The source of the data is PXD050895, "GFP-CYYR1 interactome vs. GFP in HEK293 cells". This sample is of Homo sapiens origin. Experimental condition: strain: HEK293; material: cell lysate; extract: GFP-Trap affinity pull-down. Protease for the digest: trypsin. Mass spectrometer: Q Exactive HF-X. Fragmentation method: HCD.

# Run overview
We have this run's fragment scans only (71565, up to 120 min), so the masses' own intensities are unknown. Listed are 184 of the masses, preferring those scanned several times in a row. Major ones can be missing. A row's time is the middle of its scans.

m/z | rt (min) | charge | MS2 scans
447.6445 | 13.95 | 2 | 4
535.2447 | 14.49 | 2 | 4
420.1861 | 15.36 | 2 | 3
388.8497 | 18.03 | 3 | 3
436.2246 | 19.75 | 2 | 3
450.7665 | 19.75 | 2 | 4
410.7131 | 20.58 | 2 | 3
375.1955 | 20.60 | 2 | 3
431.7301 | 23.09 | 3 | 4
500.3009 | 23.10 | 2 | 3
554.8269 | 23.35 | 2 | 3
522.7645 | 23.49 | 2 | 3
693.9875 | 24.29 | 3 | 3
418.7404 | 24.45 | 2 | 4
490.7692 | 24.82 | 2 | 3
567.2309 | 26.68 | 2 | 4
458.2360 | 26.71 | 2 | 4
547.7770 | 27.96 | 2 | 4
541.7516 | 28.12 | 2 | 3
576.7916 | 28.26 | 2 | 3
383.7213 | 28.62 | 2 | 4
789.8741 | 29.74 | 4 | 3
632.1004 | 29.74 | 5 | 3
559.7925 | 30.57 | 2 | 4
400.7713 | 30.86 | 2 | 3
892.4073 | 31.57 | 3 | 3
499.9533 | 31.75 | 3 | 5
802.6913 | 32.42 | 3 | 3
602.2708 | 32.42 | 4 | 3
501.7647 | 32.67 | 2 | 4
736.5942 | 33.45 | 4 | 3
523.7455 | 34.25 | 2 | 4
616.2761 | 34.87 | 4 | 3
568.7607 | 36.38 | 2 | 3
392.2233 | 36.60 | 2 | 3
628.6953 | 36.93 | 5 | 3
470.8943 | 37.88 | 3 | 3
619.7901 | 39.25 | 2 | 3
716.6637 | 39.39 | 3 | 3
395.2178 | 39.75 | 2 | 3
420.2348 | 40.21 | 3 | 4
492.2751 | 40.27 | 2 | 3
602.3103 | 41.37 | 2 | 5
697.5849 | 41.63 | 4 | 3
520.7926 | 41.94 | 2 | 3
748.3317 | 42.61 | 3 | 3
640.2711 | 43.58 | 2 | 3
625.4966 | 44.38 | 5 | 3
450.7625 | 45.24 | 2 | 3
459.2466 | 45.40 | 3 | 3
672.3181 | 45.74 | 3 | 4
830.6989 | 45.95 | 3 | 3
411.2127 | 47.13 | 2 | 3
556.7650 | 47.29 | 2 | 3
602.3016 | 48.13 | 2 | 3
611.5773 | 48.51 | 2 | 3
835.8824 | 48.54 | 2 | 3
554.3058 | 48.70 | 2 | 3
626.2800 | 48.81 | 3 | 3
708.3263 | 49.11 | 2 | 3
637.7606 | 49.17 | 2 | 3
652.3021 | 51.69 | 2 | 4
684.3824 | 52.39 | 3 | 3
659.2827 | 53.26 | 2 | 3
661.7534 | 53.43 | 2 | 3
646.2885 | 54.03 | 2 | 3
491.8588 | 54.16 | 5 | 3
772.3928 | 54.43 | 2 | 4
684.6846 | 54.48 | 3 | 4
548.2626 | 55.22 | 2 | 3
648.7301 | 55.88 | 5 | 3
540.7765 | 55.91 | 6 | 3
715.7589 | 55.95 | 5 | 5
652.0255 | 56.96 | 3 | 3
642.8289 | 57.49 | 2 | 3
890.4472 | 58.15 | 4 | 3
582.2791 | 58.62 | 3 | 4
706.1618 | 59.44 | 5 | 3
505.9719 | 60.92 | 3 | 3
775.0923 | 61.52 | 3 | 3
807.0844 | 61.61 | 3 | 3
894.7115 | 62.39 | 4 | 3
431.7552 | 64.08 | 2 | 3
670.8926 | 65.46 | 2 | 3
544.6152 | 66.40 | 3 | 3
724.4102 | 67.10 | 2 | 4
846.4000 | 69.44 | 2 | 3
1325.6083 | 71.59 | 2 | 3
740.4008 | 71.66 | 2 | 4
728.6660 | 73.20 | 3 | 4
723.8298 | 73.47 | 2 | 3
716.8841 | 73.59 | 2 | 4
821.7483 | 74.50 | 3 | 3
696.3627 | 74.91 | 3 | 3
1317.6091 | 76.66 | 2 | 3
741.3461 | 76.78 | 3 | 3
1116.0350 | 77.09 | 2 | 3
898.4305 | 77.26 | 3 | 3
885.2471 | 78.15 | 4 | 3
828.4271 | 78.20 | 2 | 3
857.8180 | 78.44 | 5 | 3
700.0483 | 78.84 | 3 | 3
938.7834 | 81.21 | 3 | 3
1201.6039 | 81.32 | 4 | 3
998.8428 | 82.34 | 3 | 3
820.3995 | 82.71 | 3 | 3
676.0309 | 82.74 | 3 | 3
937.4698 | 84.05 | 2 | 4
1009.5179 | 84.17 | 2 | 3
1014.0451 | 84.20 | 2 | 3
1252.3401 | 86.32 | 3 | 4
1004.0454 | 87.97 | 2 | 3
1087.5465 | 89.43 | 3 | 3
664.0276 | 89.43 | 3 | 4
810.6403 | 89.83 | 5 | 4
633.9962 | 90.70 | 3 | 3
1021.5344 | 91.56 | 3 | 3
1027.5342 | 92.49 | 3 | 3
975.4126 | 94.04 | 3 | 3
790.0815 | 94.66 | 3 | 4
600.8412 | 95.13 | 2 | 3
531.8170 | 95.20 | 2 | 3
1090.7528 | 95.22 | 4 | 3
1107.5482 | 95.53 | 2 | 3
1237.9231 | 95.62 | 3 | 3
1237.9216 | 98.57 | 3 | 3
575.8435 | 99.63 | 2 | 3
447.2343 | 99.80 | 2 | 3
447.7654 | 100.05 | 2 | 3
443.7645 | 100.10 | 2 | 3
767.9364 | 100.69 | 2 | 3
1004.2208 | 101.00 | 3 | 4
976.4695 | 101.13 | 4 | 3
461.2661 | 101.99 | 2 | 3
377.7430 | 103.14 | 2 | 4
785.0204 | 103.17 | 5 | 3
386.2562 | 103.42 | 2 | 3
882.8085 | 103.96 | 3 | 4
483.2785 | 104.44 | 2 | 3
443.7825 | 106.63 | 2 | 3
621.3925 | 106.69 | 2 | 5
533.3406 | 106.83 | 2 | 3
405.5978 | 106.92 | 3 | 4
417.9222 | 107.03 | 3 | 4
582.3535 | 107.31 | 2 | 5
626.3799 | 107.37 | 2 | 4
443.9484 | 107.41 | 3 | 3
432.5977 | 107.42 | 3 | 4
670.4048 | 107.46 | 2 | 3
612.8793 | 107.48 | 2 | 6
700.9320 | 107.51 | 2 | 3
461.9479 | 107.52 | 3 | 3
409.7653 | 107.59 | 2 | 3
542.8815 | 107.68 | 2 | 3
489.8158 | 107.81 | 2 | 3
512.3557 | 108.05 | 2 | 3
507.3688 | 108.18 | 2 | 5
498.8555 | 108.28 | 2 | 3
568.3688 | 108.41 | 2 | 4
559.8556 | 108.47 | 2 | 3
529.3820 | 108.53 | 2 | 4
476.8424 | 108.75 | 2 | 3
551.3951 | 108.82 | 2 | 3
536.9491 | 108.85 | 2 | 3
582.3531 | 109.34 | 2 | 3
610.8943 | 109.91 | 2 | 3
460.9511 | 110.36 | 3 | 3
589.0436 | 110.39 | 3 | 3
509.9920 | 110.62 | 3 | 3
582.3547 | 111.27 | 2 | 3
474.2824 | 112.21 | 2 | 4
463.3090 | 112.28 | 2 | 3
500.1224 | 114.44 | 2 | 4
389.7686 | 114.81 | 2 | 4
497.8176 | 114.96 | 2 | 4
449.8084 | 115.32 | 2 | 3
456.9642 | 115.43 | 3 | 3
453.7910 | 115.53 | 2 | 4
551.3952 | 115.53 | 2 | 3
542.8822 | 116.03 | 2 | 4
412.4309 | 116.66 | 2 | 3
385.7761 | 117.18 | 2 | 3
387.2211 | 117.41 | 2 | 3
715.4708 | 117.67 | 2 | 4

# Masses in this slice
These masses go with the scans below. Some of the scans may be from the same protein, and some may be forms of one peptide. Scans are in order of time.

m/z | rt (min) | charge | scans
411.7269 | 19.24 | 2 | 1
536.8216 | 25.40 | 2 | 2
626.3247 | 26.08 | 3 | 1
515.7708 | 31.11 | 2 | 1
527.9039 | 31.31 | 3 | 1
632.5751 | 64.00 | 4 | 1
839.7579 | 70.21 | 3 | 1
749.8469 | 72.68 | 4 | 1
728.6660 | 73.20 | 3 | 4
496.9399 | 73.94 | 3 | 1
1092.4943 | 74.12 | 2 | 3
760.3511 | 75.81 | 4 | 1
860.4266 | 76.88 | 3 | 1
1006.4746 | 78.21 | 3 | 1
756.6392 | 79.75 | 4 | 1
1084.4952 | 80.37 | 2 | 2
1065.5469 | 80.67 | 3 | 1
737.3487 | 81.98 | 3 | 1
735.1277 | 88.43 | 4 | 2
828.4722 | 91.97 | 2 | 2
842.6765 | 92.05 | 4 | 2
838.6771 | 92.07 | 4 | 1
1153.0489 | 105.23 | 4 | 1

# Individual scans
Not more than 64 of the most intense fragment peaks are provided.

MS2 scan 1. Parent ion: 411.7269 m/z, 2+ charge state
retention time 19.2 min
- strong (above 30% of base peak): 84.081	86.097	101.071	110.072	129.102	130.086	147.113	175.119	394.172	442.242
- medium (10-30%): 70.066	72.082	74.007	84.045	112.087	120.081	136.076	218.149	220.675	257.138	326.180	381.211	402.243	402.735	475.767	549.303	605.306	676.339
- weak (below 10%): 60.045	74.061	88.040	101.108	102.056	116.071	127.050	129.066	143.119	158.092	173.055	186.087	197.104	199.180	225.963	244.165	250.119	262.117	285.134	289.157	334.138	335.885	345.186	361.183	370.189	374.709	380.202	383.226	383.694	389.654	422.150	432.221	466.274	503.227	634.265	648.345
Interpretation: GRLDYAK
Probability correct: 0.85
Source protein: All trans-polyprenyl-diphosphate synthase PDSS2 (PDSS2, Q86YH6)
Peak identities: 84.081 immonium K-NH3, 86.097 immonium L/I, 88.040 immonium D, 101.108 immonium K, 112.087 immonium R-NH3, 129.102 y1-H2O+, 130.086 y1-NH3+, 136.076 immonium Y, 147.113 y1+, 197.104 b2-NH3+, 218.149 y2+, 374.709 y6-NH3++, 381.211 y3+, 442.242 b4+, 605.306 b5+, 648.345 a6+, 676.339 b6+

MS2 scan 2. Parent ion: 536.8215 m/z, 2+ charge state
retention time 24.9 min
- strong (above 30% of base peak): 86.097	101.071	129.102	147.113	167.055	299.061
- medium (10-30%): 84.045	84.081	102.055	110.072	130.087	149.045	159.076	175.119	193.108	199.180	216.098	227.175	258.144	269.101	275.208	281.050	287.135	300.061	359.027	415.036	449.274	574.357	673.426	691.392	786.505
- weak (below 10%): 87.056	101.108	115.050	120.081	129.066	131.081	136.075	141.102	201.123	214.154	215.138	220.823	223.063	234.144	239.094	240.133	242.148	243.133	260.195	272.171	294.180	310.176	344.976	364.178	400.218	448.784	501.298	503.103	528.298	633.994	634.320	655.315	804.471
Interpretation: ASQLVGIEKK
Probability correct: 0.99
Source protein: Ubiquitin-conjugating enzyme E2 T (UBE2T, Q9NPD8)
Peak identities: 84.045 immonium E-H2O, 84.081 immonium K-NH3, 86.097 immonium L/I, 101.071 immonium Q, 101.108 immonium K, 102.055 immonium E, 129.102 y1-H2O+, 130.087 y1-NH3+, 131.081 a2+, 147.113 y1+, 159.076 b2+, 275.208 y2+, 287.135 b3+, 400.218 b4+, 448.784 y8-H2O++, 449.274 y8-NH3++, 501.298 y9++, 574.357 y5+, 673.426 y6+, 786.505 y7+

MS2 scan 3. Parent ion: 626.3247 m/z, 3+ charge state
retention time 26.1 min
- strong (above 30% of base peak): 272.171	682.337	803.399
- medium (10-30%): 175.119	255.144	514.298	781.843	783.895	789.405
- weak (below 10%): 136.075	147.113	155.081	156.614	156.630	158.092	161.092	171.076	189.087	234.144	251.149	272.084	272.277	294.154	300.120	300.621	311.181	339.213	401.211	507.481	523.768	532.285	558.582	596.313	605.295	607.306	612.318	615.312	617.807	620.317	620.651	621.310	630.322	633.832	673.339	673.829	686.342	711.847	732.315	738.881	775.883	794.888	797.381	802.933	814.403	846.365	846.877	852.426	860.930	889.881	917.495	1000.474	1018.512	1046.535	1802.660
Interpretation: GPRPIREAGEQGDIEPR
Probability correct: 0.99
Source protein: Ras GTPase-activating protein-binding protein 1 (G3BP1, Q13283)
Peak identities: 155.081 b2+, 158.092 y1-NH3+, 175.119 y1+, 255.144 y2-NH3+, 272.171 y2+, 294.154 b3-NH3+, 311.181 b3+, 339.213 b6++, 401.211 y3+, 514.298 y4+, 523.768 b10-NH3++, 532.285 b10++, 596.313 b11++, 620.317 precursor-H2O+++, 620.651 precursor-NH3+++, 673.829 b13-NH3++, 682.337 b13++, 686.342 y6+, 738.881 b14++, 783.895 y14++, 794.888 b15-NH3++, 797.381 y7-NH3+, 803.399 b15++, 814.403 y7+, 917.495 b9-NH3+, 1000.474 y9+, 1046.535 b10-NH3+

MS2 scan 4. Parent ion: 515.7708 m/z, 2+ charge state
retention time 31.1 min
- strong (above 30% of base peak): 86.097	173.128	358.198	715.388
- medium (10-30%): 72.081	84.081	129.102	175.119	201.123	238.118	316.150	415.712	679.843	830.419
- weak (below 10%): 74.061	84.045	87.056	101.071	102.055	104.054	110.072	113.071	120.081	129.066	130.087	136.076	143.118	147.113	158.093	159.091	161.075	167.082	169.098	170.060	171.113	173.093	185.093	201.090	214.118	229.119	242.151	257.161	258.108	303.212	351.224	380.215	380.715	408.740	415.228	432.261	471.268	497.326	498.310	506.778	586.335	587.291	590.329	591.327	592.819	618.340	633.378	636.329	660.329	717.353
Interpretation: SIDPWERK
Probability correct: 0.99
Source protein: Dual specificity protein kinase TTK (TTK, P33981)
Peak identities: 84.045 immonium E-H2O, 84.081 immonium K-NH3, 86.097 immonium L/I, 102.055 immonium E, 129.102 y1-H2O+, 130.087 y1-NH3+, 147.113 y1+, 159.091 immonium W, 173.128 a2+, 201.123 b2+, 229.119 internal ID, 303.212 y2+, 316.150 b3+, 358.198 y5++, 415.228 y3-NH3+, 415.712 y6++, 432.261 y3+, 618.340 y4+, 715.388 y5+, 830.419 y6+

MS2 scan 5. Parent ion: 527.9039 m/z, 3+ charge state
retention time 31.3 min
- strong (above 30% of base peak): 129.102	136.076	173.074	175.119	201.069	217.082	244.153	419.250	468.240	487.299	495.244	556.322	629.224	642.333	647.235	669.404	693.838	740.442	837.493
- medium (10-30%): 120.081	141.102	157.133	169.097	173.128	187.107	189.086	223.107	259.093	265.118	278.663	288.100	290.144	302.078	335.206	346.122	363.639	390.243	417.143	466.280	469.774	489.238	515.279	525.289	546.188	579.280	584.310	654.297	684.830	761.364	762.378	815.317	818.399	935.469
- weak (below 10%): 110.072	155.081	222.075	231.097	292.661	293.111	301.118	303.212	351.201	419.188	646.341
Interpretation: PCSEETPAIS[Phospho]PSKR
Probability correct: 0.99
Source protein: a variant or close relative of Deoxyuridine 5'-triphosphate nucleotidohydrolase, mitochondrial (DUT, P33316)
Peak identities: 141.102 internal PA-CO, 169.097 internal PA, 173.074 a2+, 175.119 y1+, 189.086 internal SE-CO, 201.069 b2+, 217.082 internal SE, 231.097 internal ET, 244.153 y4++, 259.093 internal EE, 278.663 y5-H3PO4++, 288.100 b3+, 303.212 y2+, 335.206 y6-H3PO4++, 346.122 internal SEE, 390.243 y3+, 417.143 b4+, 419.250 y8-H3PO4++, 468.240 y8++, 469.774 y9-H3PO4++, 487.299 y4+, 495.244 precursor-H3PO4+++, 546.188 b5+, 556.322 y5-H3PO4+, 629.224 b6-H2O+, 642.333 y12-H3PO4++, 647.235 b6+, 654.297 y5+, 669.404 y6-H3PO4+, 693.838 y13-H3PO4++, 740.442 y7-H3PO4+, 815.317 b8+, 837.493 y8-H3PO4+, 935.469 y8+

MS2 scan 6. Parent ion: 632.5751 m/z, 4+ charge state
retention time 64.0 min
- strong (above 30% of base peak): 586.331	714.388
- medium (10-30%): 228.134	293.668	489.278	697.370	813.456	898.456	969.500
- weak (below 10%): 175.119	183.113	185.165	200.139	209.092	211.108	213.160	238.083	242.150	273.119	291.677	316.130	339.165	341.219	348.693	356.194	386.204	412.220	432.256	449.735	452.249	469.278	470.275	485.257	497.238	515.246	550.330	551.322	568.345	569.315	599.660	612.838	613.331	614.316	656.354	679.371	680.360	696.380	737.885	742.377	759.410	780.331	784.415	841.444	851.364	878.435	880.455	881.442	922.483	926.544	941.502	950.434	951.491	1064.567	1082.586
Interpretation: IDRLFNYMYSTAPRPSLEPTR
Probability correct: 0.90
Source protein: [Pyruvate dehydrogenase (acetyl-transferring)] kinase isozyme 3, mitochondrial (PDK3, Q15120)
Peak identities: 175.119 y1+, 211.108 b2-H2O+, 356.194 y3-NH3+, 612.838 y11++, 656.354 y12++, 737.885 y13++, 759.410 b6+, 922.483 b7+

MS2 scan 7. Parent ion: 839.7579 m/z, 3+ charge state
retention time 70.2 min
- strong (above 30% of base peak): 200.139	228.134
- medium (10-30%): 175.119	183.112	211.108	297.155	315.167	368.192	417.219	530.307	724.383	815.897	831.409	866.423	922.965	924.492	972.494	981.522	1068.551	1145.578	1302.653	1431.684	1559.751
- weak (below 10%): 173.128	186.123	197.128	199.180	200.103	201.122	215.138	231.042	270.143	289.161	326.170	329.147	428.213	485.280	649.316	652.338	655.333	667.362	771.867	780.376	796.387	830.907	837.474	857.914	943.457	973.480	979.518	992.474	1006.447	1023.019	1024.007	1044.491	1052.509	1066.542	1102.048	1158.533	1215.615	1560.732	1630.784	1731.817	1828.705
Interpretation: NLSASTVLTAQESFSGSLGHLQNR
Probability correct: 0.99
Source protein: Dual specificity protein kinase TTK (TTK, P33981)
Peak identities: 173.128 internal LS-CO, 175.119 y1+, 183.112 internal LS-H2O, 197.128 internal LT-H2O, 200.103 internal AQ, 200.139 a2+, 201.122 internal LS, 211.108 b2-NH3+, 215.138 internal LT, 228.134 b2+, 289.161 y2+, 297.155 b3-H2O+, 315.167 b3+, 329.147 internal AQE, 368.192 b4-H2O+, 417.219 y3+, 530.307 y4+, 655.333 b7-H2O+, 667.362 y5+, 724.383 y6+, 771.867 y14-NH3++, 780.376 y14++, 815.897 y15++, 837.474 y7+, 857.914 y16-NH3++, 866.423 y16++, 922.965 y17++, 924.492 y8+, 972.494 y18++, 981.522 y9+, 1023.019 y19++, 1066.542 y20++, 1068.551 y10+, 1102.048 y21++, 1145.578 y22++, 1215.615 b12+, 1302.653 b13+, 1431.684 y13+, 1559.751 y14+, 1630.784 y15+, 1731.817 y16+

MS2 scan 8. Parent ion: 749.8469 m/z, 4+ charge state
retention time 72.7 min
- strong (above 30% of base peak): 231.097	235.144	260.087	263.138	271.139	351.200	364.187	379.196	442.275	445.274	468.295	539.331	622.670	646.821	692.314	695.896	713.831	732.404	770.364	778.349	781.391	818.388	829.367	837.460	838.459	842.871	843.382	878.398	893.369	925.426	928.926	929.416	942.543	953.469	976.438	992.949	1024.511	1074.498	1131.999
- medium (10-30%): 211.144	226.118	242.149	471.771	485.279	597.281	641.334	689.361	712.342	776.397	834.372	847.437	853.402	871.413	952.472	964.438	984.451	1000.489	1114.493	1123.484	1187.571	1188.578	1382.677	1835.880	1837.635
Interpretation: SIYVGNVDYGATAEELEAHFHGCGSVNR with an M+1 precursor
Probability correct: 0.90
Source protein: Polyadenylate-binding protein 2 (PABPN1, Q86U42) (or a close relative)
Peak identities: 271.139 internal VGN, 364.187 b3+, 692.314 y7+, 713.831 y13++, 778.349 y14++, 829.367 y8+, 834.372 y15-NH3++, 842.871 y15++, 878.398 y16++, 928.926 y17++, 964.438 y18++, 976.438 y9+, 984.451 y19-NH3++, 992.949 y19++, 1074.498 y20++, 1123.484 y21-NH3++, 1131.999 y21++

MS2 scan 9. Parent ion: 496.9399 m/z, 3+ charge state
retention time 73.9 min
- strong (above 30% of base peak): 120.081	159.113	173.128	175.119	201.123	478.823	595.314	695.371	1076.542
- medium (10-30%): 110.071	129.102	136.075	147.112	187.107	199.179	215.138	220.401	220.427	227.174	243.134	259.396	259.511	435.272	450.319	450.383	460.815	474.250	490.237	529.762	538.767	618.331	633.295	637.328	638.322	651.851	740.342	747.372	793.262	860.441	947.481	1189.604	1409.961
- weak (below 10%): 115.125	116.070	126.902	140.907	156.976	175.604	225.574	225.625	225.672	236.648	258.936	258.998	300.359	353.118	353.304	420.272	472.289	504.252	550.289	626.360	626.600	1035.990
Interpretation: VSILESLEKWER
Probability correct: 0.99
Source protein: cAMP-dependent protein kinase type I-beta regulatory subunit (PRKAR1B, P31321)
Peak identities: 159.113 a2+, 175.119 y1+, 187.107 b2+, 474.250 y7++, 490.237 y3+, 529.762 y8-H2O++, 538.767 y8++, 595.314 y9++, 618.331 y4+, 651.851 y10++, 695.371 y11++, 747.372 y5+, 860.441 y6+, 947.481 y7+, 1076.542 y8+, 1189.604 y9+

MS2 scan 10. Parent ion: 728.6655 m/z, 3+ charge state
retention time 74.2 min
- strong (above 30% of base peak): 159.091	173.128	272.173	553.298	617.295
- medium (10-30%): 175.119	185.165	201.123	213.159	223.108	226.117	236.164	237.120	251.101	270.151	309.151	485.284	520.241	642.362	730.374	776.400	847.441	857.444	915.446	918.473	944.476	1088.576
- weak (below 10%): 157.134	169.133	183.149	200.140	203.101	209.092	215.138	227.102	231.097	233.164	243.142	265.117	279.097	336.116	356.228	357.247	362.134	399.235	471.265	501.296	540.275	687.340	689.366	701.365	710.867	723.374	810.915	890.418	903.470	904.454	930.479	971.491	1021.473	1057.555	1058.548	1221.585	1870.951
Interpretation: AAGYDLYSAYDYTIPPM[Oxidation]EK
Probability correct: 0.60
Source protein: Deoxyuridine 5'-triphosphate nucleotidohydrolase, mitochondrial (DUT, P33316), if the peptide is right
Peak identities: 309.151 y5++, 520.241 y4+, 553.298 y5-CH4SO+, 617.295 y5+, 730.374 y6+, 1021.473 y17++

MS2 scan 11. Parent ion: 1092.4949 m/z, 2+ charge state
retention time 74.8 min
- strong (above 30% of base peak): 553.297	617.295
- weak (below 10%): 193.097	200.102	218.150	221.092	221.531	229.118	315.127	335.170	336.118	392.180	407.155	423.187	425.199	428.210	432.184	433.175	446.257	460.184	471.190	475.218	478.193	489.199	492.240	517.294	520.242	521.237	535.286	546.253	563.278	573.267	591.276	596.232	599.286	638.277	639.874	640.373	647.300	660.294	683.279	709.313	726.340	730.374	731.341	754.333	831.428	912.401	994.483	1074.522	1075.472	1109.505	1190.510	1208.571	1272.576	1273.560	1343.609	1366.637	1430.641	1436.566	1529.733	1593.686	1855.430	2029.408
Interpretation: AAGYDLYSAYDYTIPPM[Oxidation]EK
Probability correct: 0.99
Source protein: Deoxyuridine 5'-triphosphate nucleotidohydrolase, mitochondrial (DUT, P33316)
Peak identities: 193.097 internal GY-CO, 200.102 b3+, 221.092 internal GY, 229.118 internal DL, 336.118 internal GYD, 392.180 internal YDL, 407.155 internal AGYD, 423.187 y3+, 460.184 b5-H2O+, 471.190 internal PPM[Oxidation]E, 478.193 b5+, 520.242 y4+, 546.253 y9-H2O++, 553.297 y5-CH4SO+, 563.278 a6+, 573.267 b6-H2O+, 591.276 b6+, 599.286 y5-H2O+, 617.295 y5+, 726.340 a7+, 730.374 y6+, 754.333 b7+, 831.428 y7+, 912.401 b9+, 994.483 y8+, 1075.472 b10+, 1109.505 y9+, 1190.510 b11+, 1208.571 y10-CH4SO+, 1272.576 y10+, 1343.609 y11+, 1366.637 y12-CH4SO+, 1430.641 y12+, 1436.566 b13-H2O+, 1593.686 y13+

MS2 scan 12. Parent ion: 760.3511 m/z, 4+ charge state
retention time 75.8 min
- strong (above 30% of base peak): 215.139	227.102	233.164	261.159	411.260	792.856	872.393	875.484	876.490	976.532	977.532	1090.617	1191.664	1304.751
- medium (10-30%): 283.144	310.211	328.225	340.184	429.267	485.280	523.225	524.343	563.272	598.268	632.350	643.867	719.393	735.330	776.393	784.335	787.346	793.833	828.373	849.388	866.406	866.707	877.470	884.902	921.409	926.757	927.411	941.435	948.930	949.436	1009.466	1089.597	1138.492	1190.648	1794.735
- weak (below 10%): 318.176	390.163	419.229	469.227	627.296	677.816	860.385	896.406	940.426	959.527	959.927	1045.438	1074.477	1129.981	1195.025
Interpretation: IFYPEIEEVQALDDTERGSGGFGSTGKN plus a sodium ion in place of a proton (+21.982 Da), site not determined
Probability correct: 0.90
Source protein: Deoxyuridine 5'-triphosphate nucleotidohydrolase, mitochondrial (DUT, P33316)
Peak identities: 233.164 a2+, 261.159 b2+, 318.176 y3+, 340.184 internal PEI, 390.163 internal YPE, 419.229 y4+, 563.272 y6+, 627.296 y13++, 677.816 y14++, 735.330 y15++, 784.335 y16-NH3++, 792.856 y16++, 849.388 y17++, 872.393 y25+++, 884.902 y18++, 896.406 b7-H2O+, 926.757 y26+++, 940.426 y19-NH3++, 948.930 y19++, 949.436 y19++ isotope, 1129.981 y22-NH3++, 1138.492 y22++, 1195.025 y23++

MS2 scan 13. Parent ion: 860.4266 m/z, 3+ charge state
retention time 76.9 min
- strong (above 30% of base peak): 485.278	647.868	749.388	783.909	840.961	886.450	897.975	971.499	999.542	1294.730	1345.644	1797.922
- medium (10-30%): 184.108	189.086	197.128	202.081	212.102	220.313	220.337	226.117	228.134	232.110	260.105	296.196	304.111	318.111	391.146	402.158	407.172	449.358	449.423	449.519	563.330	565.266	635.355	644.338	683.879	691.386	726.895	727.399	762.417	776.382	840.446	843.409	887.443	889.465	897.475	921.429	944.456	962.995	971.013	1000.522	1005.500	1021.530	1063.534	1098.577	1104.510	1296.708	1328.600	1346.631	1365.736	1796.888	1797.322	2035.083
Interpretation: TSDSM[Oxidation]TFNLNSAPVVLHQEFLGR
Probability correct: 0.99
Source protein: All trans-polyprenyl-diphosphate synthase PDSS2 (PDSS2, Q86YH6)
Peak identities: 189.086 b2+, 296.196 internal PVV, 304.111 b3+, 391.146 b4+, 647.868 y11++, 726.895 y13++, 727.399 y13++ isotope, 749.388 y6+, 783.909 y14++, 840.446 y15++, 886.450 y7+, 897.475 y16++, 897.975 y16++ isotope, 971.013 y17++, 999.542 y8+, 1021.530 y18++, 1098.577 y9+, 1294.730 y11+, 1365.736 y12+

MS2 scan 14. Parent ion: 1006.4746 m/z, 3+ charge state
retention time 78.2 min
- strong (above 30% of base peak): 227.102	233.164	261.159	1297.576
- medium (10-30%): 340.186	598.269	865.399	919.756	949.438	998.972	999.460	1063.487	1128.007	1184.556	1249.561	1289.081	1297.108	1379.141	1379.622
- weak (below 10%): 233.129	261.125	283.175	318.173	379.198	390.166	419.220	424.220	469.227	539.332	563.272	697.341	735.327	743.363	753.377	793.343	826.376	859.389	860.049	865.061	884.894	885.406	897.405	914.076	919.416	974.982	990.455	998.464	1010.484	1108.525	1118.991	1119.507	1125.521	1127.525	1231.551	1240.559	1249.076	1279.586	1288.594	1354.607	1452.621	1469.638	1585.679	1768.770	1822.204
Compared with scan 12, the neutral mass is about 20.97 Da lighter. Recurring here: that scan's b2+, y3+, y4+, y6+, y15++ and y18++. Moved by the same mass, divided by the ion's charge: scan 12's y22++ to 1128.007, y23++ to 1184.556, y25+++ to 865.399, y26+++ to 919.756.
Interpretation: IFYPEIEEVQ[Deamidated]ALDDTERGSGGFGSTGKN
Probability correct: 0.60
Lower-ranked matches: IFYPEIEEVQALDDTERGSGGFGSTGKN[Deamidated], probability 0.10
Source protein: Deoxyuridine 5'-triphosphate nucleotidohydrolase, mitochondrial (DUT, P33316), if the peptide is right
Peak identities (top candidate): 227.102 internal PE, 233.164 a2+, 261.159 b2+, 318.173 y3+, 340.186 internal PEI, 390.166 internal YPE, 419.220 y4+, 424.220 b3+, 469.227 internal PEIE, 563.272 y6+, 598.269 internal PEIEE, 697.341 internal PEIEEV, 735.327 y15++, 865.399 y25+++, 884.894 y18++, 919.756 y26+++, 949.438 y19++, 990.455 y20-NH3++, 998.972 y20++, 1063.487 y21++, 1118.991 y22-H2O++, 1119.507 y22-NH3++, 1128.007 y22++, 1184.556 y23++, 1240.559 y24-NH3++, 1249.076 y24++, 1288.594 y25-H2O++, 1289.081 y25-NH3++, 1297.576 y25++, 1354.607 y14+, 1379.141 b26++, 1452.621 y15-NH3+, 1469.638 y15+, 1768.770 y18+

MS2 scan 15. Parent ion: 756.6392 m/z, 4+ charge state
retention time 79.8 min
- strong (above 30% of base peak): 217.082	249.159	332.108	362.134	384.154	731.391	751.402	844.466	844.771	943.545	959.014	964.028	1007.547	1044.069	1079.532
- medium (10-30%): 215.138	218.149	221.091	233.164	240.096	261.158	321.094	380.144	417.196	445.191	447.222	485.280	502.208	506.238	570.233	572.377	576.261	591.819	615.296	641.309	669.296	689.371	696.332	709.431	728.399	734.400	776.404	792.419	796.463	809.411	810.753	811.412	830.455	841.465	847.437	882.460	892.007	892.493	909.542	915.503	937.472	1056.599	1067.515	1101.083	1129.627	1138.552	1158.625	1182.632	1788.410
Interpretation: ESYITDDIGISTWKEQTFLSHGALLAK
Probability correct: 0.90
Source protein: All trans-polyprenyl-diphosphate synthase PDSS2 (PDSS2, Q86YH6)
Peak identities: 217.082 b2+, 218.149 y2+, 332.108 internal TDD, 362.134 b3-H2O+, 380.144 b3+, 445.191 internal ITDD, 572.377 y6+, 576.261 b5-H2O+, 709.431 y7+, 796.463 y8+, 810.753 y22+++, 909.542 y9+, 915.503 y16++, 959.014 y17++, 1044.069 y19++, 1056.599 y10+

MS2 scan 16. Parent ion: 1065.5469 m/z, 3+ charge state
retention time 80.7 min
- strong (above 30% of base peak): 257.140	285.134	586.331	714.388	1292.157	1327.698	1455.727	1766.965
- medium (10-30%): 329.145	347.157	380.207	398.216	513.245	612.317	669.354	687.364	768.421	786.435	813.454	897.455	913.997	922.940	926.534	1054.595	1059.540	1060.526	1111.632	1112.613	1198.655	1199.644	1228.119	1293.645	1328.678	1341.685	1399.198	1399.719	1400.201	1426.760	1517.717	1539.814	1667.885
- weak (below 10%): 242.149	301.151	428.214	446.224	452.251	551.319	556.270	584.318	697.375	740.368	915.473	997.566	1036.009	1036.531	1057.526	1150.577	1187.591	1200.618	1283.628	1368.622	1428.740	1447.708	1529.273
Interpretation: HFIDVGAGVIDEDYRGNVGVVLFNFGKEK
Probability correct: 0.90
Source protein: Deoxyuridine 5'-triphosphate nucleotidohydrolase, mitochondrial (DUT, P33316)
Peak identities: 257.140 a2+, 285.134 b2+, 380.207 b3-H2O+, 398.216 b3+, 513.245 b4+, 584.318 a5+, 612.317 b5+, 740.368 b7+, 913.997 y16++, 1036.009 y18++, 1057.526 b20++, 1059.540 precursor-H2O+++, 1199.644 y21++, 1228.119 y22++, 1283.628 y24-NH3++, 1292.157 y24++, 1341.685 y25++, 1368.622 b13+, 1399.198 y26++, 1455.727 y27++, 1529.273 y28++

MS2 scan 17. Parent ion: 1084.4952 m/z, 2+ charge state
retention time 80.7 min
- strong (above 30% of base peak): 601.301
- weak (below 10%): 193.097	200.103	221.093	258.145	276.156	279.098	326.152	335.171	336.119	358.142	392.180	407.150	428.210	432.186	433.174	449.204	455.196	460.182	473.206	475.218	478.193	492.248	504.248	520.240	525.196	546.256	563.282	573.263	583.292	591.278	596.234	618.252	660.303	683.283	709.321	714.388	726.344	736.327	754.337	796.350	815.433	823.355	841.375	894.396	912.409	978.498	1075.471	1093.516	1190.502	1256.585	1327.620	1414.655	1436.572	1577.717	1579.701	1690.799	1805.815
Against scan 11, the neutral mass is about 16.00 Da lighter. Shared peaks include scan 11's b3+, b5+, b6+, b7+, b9+, b10+ and b11+. Moved by the same mass: scan 11's y4+ to 504.248, y5+ to 601.301, y6+ to 714.388, y7+ to 815.433, y8+ to 978.498.
Interpretation: AAGYDLYSAYDYTIPPMEK
Probability correct: 0.99
Source protein: Deoxyuridine 5'-triphosphate nucleotidohydrolase, mitochondrial (DUT, P33316)
Peak identities: 193.097 internal GY-CO, 200.103 b3+, 221.093 internal GY, 258.145 y2-H2O+, 276.156 y2+, 279.098 internal YD, 326.152 internal PPM, 336.119 internal GYD, 358.142 internal PME, 392.180 internal YDL, 449.204 internal GYDL, 455.196 internal PPME, 460.182 b5-H2O+, 478.193 b5+, 504.248 y4+, 563.282 a6+, 573.263 b6-H2O+, 583.292 y5-H2O+, 591.278 b6+, 601.301 y5+, 714.388 y6+, 726.344 a7+, 736.327 b7-H2O+, 754.337 b7+, 815.433 y7+, 823.355 b8-H2O+, 841.375 b8+, 894.396 b9-H2O+, 912.409 b9+, 978.498 y8+, 1075.471 b10+, 1093.516 y9+, 1190.502 b11+, 1256.585 y10+, 1327.620 y11+, 1414.655 y12+, 1577.717 y13+, 1690.799 y14+, 1805.815 y15+

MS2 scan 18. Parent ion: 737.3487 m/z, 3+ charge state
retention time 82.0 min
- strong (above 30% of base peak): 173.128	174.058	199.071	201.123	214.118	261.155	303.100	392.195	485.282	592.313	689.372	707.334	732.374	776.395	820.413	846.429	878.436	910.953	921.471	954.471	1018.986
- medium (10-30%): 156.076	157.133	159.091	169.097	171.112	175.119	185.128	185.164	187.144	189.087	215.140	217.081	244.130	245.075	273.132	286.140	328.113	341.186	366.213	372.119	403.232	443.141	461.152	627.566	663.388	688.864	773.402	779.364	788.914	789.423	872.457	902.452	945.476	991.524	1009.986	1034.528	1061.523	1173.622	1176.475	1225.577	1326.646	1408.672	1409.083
Interpretation: [Acetyl]-MESEDLSGRELTIDSIMNK
Probability correct: 0.99
Source protein: Dual specificity protein kinase TTK (TTK, P33981)
Peak identities: 173.128 internal LS-CO, 174.058 b1+, 187.144 internal LT-CO, 189.087 internal ES-CO, 199.071 internal ES-H2O, 201.123 internal LS, 215.140 internal LT, 217.081 internal ES, 244.130 y2-NH3+, 245.075 internal ED, 261.155 y2+, 303.100 b2+, 372.119 b3-H2O+, 392.195 y3+, 461.152 internal ESED, 592.313 y5+, 688.864 y12++, 689.372 y12++ isotope, 707.334 y6+, 732.374 y13++, 788.914 y14++, 789.423 y14++ isotope, 820.413 y7+, 846.429 y15++, 902.452 y16-NH3++, 910.953 y16++, 921.471 y8+, 945.476 y17-H2O++, 954.471 y17++, 1009.986 y18-H2O++, 1018.986 y18++, 1176.475 b10+

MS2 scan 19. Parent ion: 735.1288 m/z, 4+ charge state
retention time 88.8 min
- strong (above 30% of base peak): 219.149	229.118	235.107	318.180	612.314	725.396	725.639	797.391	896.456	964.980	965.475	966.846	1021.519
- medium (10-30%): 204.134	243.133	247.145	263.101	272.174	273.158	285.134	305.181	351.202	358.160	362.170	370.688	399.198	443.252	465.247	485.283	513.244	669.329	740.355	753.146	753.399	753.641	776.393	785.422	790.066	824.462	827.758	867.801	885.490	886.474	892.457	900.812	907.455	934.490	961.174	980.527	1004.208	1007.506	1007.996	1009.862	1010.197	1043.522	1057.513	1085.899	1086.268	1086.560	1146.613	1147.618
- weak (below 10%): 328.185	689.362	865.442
Relative to scan 16, this peptide measures about 257.13 Da lighter. Shared peaks include scan 16's b2+, b4+, b5+ and b20++. Shifted by that mass, divided by the ion's charge: that scan's y16++ to 785.422 (y14++ here), y18++ to 907.455 (y16++ here).
Interpretation: HFIDVGAGVIDEDYRGNVGVVLFNFGK
Probability correct: 0.99
Source protein: Deoxyuridine 5'-triphosphate nucleotidohydrolase, mitochondrial (DUT, P33316)
Peak identities: 204.134 y2+, 285.134 b2+, 328.185 internal IDV, 351.202 y3+, 358.160 internal IDE, 370.688 b7++, 399.198 b8++, 465.247 y4+, 513.244 b4+, 612.314 b5+, 669.329 b6+, 725.396 y6+, 785.422 y14++, 797.391 b8+, 824.462 y7+, 896.456 b9+, 907.455 y16++, 964.980 y17++, 965.475 y17++ isotope, 1007.996 b19++, 1021.519 y18++, 1057.513 b20++

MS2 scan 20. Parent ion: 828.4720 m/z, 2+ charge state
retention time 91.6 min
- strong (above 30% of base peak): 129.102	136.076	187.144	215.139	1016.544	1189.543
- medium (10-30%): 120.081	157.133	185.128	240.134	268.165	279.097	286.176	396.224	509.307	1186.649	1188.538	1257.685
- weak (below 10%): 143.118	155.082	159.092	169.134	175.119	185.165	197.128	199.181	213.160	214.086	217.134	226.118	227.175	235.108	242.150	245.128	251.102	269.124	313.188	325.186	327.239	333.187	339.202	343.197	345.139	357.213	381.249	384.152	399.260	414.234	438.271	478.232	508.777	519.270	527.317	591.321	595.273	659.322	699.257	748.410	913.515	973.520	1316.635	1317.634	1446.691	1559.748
Interpretation: AITIAGIPQSIIECVK
Probability correct: 0.99
Source protein: Poly(rC)-binding protein 2 (PCBP2, Q15366)
Peak identities: 129.102 y1-H2O+, 157.133 a2+, 185.128 b2+, 242.150 internal IAG, 268.165 b3-H2O+, 286.176 b3+, 339.202 internal IPQ, 343.197 internal TIAG, 381.249 b4-H2O+, 396.224 internal GIPQ, 399.260 b4+, 478.232 y4+, 508.777 y9++, 509.307 b6-H2O+, 527.317 b6+, 591.321 y5+, 1016.544 y9+, 1186.649 y11+, 1257.685 y12+
Looks chimeric with: TLYDFPGNDAEDLPFKKGEILVIIEKPEEQWWSAR [z=5] - 175.119 y1+, 215.139 b2+, 333.187 y3+, 519.270 y4+, 1188.538 y9+, 1316.635 y10+

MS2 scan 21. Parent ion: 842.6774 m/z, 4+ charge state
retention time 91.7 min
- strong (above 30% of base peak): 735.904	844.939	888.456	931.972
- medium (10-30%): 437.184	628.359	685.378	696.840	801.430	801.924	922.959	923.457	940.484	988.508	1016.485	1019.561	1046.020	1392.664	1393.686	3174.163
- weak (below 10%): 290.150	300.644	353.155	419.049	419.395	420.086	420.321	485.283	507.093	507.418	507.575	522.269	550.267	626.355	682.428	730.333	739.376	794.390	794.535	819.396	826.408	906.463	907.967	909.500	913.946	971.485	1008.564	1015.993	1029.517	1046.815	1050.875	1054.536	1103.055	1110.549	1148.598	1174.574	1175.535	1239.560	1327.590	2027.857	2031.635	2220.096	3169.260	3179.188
Interpretation: AFAM[Oxidation]IIDKLEEDISSSMTNSTAASRPPVTLR
Probability correct: 0.99
Source protein: Poly(rC)-binding protein 2 (PCBP2, Q15366)
Peak identities: 290.150 b3+, 437.184 b4+, 550.267 b5+, 628.359 y12++, 682.428 y6+, 685.378 y13++, 696.840 b12++, 735.904 y14++, 801.430 y15++, 801.924 y15++ isotope, 844.939 y16++, 888.456 y17++, 906.463 b8+, 922.959 y18-H2O++, 923.457 y18-NH3++, 931.972 y18++, 988.508 y19++, 1019.561 b9+, 1046.020 y20++, 1110.549 y21++, 1148.598 b10+, 1392.664 b12+, 2220.096 y21+

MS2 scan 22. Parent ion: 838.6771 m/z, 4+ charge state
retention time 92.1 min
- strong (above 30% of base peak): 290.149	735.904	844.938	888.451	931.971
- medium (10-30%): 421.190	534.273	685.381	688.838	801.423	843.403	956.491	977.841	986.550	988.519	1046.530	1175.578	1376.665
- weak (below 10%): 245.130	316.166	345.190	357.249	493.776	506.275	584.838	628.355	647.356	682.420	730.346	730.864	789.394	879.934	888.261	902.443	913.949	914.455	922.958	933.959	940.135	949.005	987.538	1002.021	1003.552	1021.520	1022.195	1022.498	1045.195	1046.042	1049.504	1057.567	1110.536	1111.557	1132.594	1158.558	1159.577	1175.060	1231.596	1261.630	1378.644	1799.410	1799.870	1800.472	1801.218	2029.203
Relative to scan 21, this peptide measures about 16.00 Da lighter. Recurring here: scan 21's y14++, y15++, y16++, y17++, y18++, y19++, y20++ and y21++. Moved by the same mass: scan 21's b4+ to 421.190, b5+ to 534.273, b9+ to 1003.552, b10+ to 1132.594, b12+ to 1376.665.
Interpretation: AFAMIIDKLEEDISSSMTNSTAASRPPVTLR
Probability correct: 0.99
Source protein: Poly(rC)-binding protein 2 (PCBP2, Q15366)
Peak identities: 245.130 internal MI, 290.149 b3+, 316.166 internal AMI, 421.190 b4+, 493.776 b9-NH3++, 506.275 a5+, 534.273 b5+, 584.838 y11++, 628.355 y12++, 647.356 b6+, 682.420 y6+, 685.381 y13++, 688.838 b12++, 735.904 y14++, 801.423 y15++, 844.938 y16++, 879.934 y17-NH3++, 888.451 y17++, 902.443 y25+++, 922.958 y18-H2O++, 931.971 y18++, 940.135 y26+++, 977.841 y27+++, 986.550 b9-NH3+, 988.519 y19++, 1003.552 b9+, 1021.520 y28+++, 1045.195 y29+++, 1046.042 y20++, 1110.536 y21++, 1132.594 b10+, 1175.060 y22++, 1231.596 y23++, 1261.630 b11+, 1376.665 b12+

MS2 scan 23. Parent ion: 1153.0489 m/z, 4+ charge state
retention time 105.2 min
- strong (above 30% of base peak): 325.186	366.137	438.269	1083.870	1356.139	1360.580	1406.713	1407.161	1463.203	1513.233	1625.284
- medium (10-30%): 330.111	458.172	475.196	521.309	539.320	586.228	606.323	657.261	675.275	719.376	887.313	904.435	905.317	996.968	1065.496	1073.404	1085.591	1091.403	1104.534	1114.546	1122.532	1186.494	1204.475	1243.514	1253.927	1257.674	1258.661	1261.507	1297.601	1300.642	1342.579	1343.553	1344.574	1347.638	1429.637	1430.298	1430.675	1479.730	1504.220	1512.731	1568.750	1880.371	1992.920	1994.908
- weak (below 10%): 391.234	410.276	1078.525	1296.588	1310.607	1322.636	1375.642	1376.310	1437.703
Interpretation: EAM[Oxidation]QQADDWLGVPQVITPEEIIHPDVDEHSVMTYLSQFPK
Probability correct: 0.90
Source protein: Filamin-B (FLNB, O75369)
Peak identities: 325.186 internal VPQ, 330.111 b3-H2O+, 391.234 y3+, 438.269 internal PQVI, 458.172 b4-H2O+, 475.196 internal AM[Oxidation]QQ, 586.228 b5-H2O+, 606.323 y5+, 657.261 b6-H2O+, 675.275 b6+, 719.376 y12++, 887.313 b8-H2O+, 904.435 y23+++, 905.317 b8+, 996.968 y17++, 1065.496 y18++, 1073.404 b9-H2O+, 1083.870 y28+++, 1091.403 b9+, 1114.546 y9+, 1186.494 b10-H2O+, 1204.475 b10+, 1243.514 b11-H2O+, 1261.507 b11+, 1297.601 b34+++, 1300.642 y11+, 1342.579 b12-H2O+, 1343.553 b12-NH3+, 1347.638 y23-NH3++, 1356.139 y23++, 1360.580 b12+, 1437.703 y12+, 1463.203 y25++, 1504.220 y26-NH3++, 1512.731 y26++, 1513.233 b27-H2O++, 1625.284 y28++, 1992.920 y17+

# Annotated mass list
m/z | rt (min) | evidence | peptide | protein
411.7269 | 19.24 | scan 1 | GRLDYAK | PDSS2
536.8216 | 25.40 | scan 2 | ASQLVGIEKK | UBE2T
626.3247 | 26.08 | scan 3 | GPRPIREAGEQGDIEPR | G3BP1
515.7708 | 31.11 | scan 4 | SIDPWERK | TTK
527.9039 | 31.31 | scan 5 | PCSEETPAIS[Phospho]PSKR | a variant or close relative of DUT
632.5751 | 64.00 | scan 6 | IDRLFNYMYSTAPRPSLEPTR | PDK3
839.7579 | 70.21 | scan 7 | NLSASTVLTAQESFSGSLGHLQNR | TTK
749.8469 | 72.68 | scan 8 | SIYVGNVDYGATAEELEAHFHGCGSVNR with an M+1 precursor | PABPN1 (or a close relative)
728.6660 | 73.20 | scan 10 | AAGYDLYSAYDYTIPPM[Oxidation]EK (uncertain) | DUT, if the peptide is right
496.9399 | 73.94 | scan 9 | VSILESLEKWER | PRKAR1B
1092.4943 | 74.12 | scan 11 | AAGYDLYSAYDYTIPPM[Oxidation]EK | DUT
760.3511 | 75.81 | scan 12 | IFYPEIEEVQALDDTERGSGGFGSTGKN with a sodium ion in place of a proton (+21.982 Da); the site is not settled | DUT
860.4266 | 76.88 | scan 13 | TSDSM[Oxidation]TFNLNSAPVVLHQEFLGR | PDSS2
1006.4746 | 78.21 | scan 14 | IFYPEIEEVQ[Deamidated]ALDDTERGSGGFGSTGKN (uncertain) | DUT, if the peptide is right
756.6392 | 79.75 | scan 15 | ESYITDDIGISTWKEQTFLSHGALLAK | PDSS2
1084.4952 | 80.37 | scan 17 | AAGYDLYSAYDYTIPPMEK | DUT
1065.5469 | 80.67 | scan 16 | HFIDVGAGVIDEDYRGNVGVVLFNFGKEK | DUT
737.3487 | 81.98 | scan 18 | [Acetyl]-MESEDLSGRELTIDSIMNK | TTK
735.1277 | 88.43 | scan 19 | HFIDVGAGVIDEDYRGNVGVVLFNFGK | DUT
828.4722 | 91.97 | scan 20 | AITIAGIPQSIIECVK | PCBP2
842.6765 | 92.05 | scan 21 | AFAM[Oxidation]IIDKLEEDISSSMTNSTAASRPPVTLR | PCBP2
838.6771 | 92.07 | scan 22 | AFAMIIDKLEEDISSSMTNSTAASRPPVTLR | PCBP2
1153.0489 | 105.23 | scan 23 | EAM[Oxidation]QQADDWLGVPQVITPEEIIHPDVDEHSVMTYLSQFPK | FLNB

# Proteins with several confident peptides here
- Scans 1, 13 and 15: 3 peptides of All trans-polyprenyl-diphosphate synthase PDSS2 (PDSS2, Q86YH6). These scans cover residues 235-261, 305-327 and 341-347 of its 399 residues.
- Scans 4, 7 and 18: 3 peptides of Dual specificity protein kinase TTK (TTK, P33981). These scans cover residues 1-19, 202-225 and 618-625 of its 857 residues.
- Scans 5, 11, 12, 16, 17 and 19: 5 peptides of Deoxyuridine 5'-triphosphate nucleotidohydrolase, mitochondrial (DUT, P33316) or of its close relatives. Scans 10 and 14 may belong here too.
- Scans 20, 21 and 22: 2 peptides of Poly(rC)-binding protein 2 (PCBP2, Q15366). These scans cover residues 71-101 and 145-160 of its 365 residues.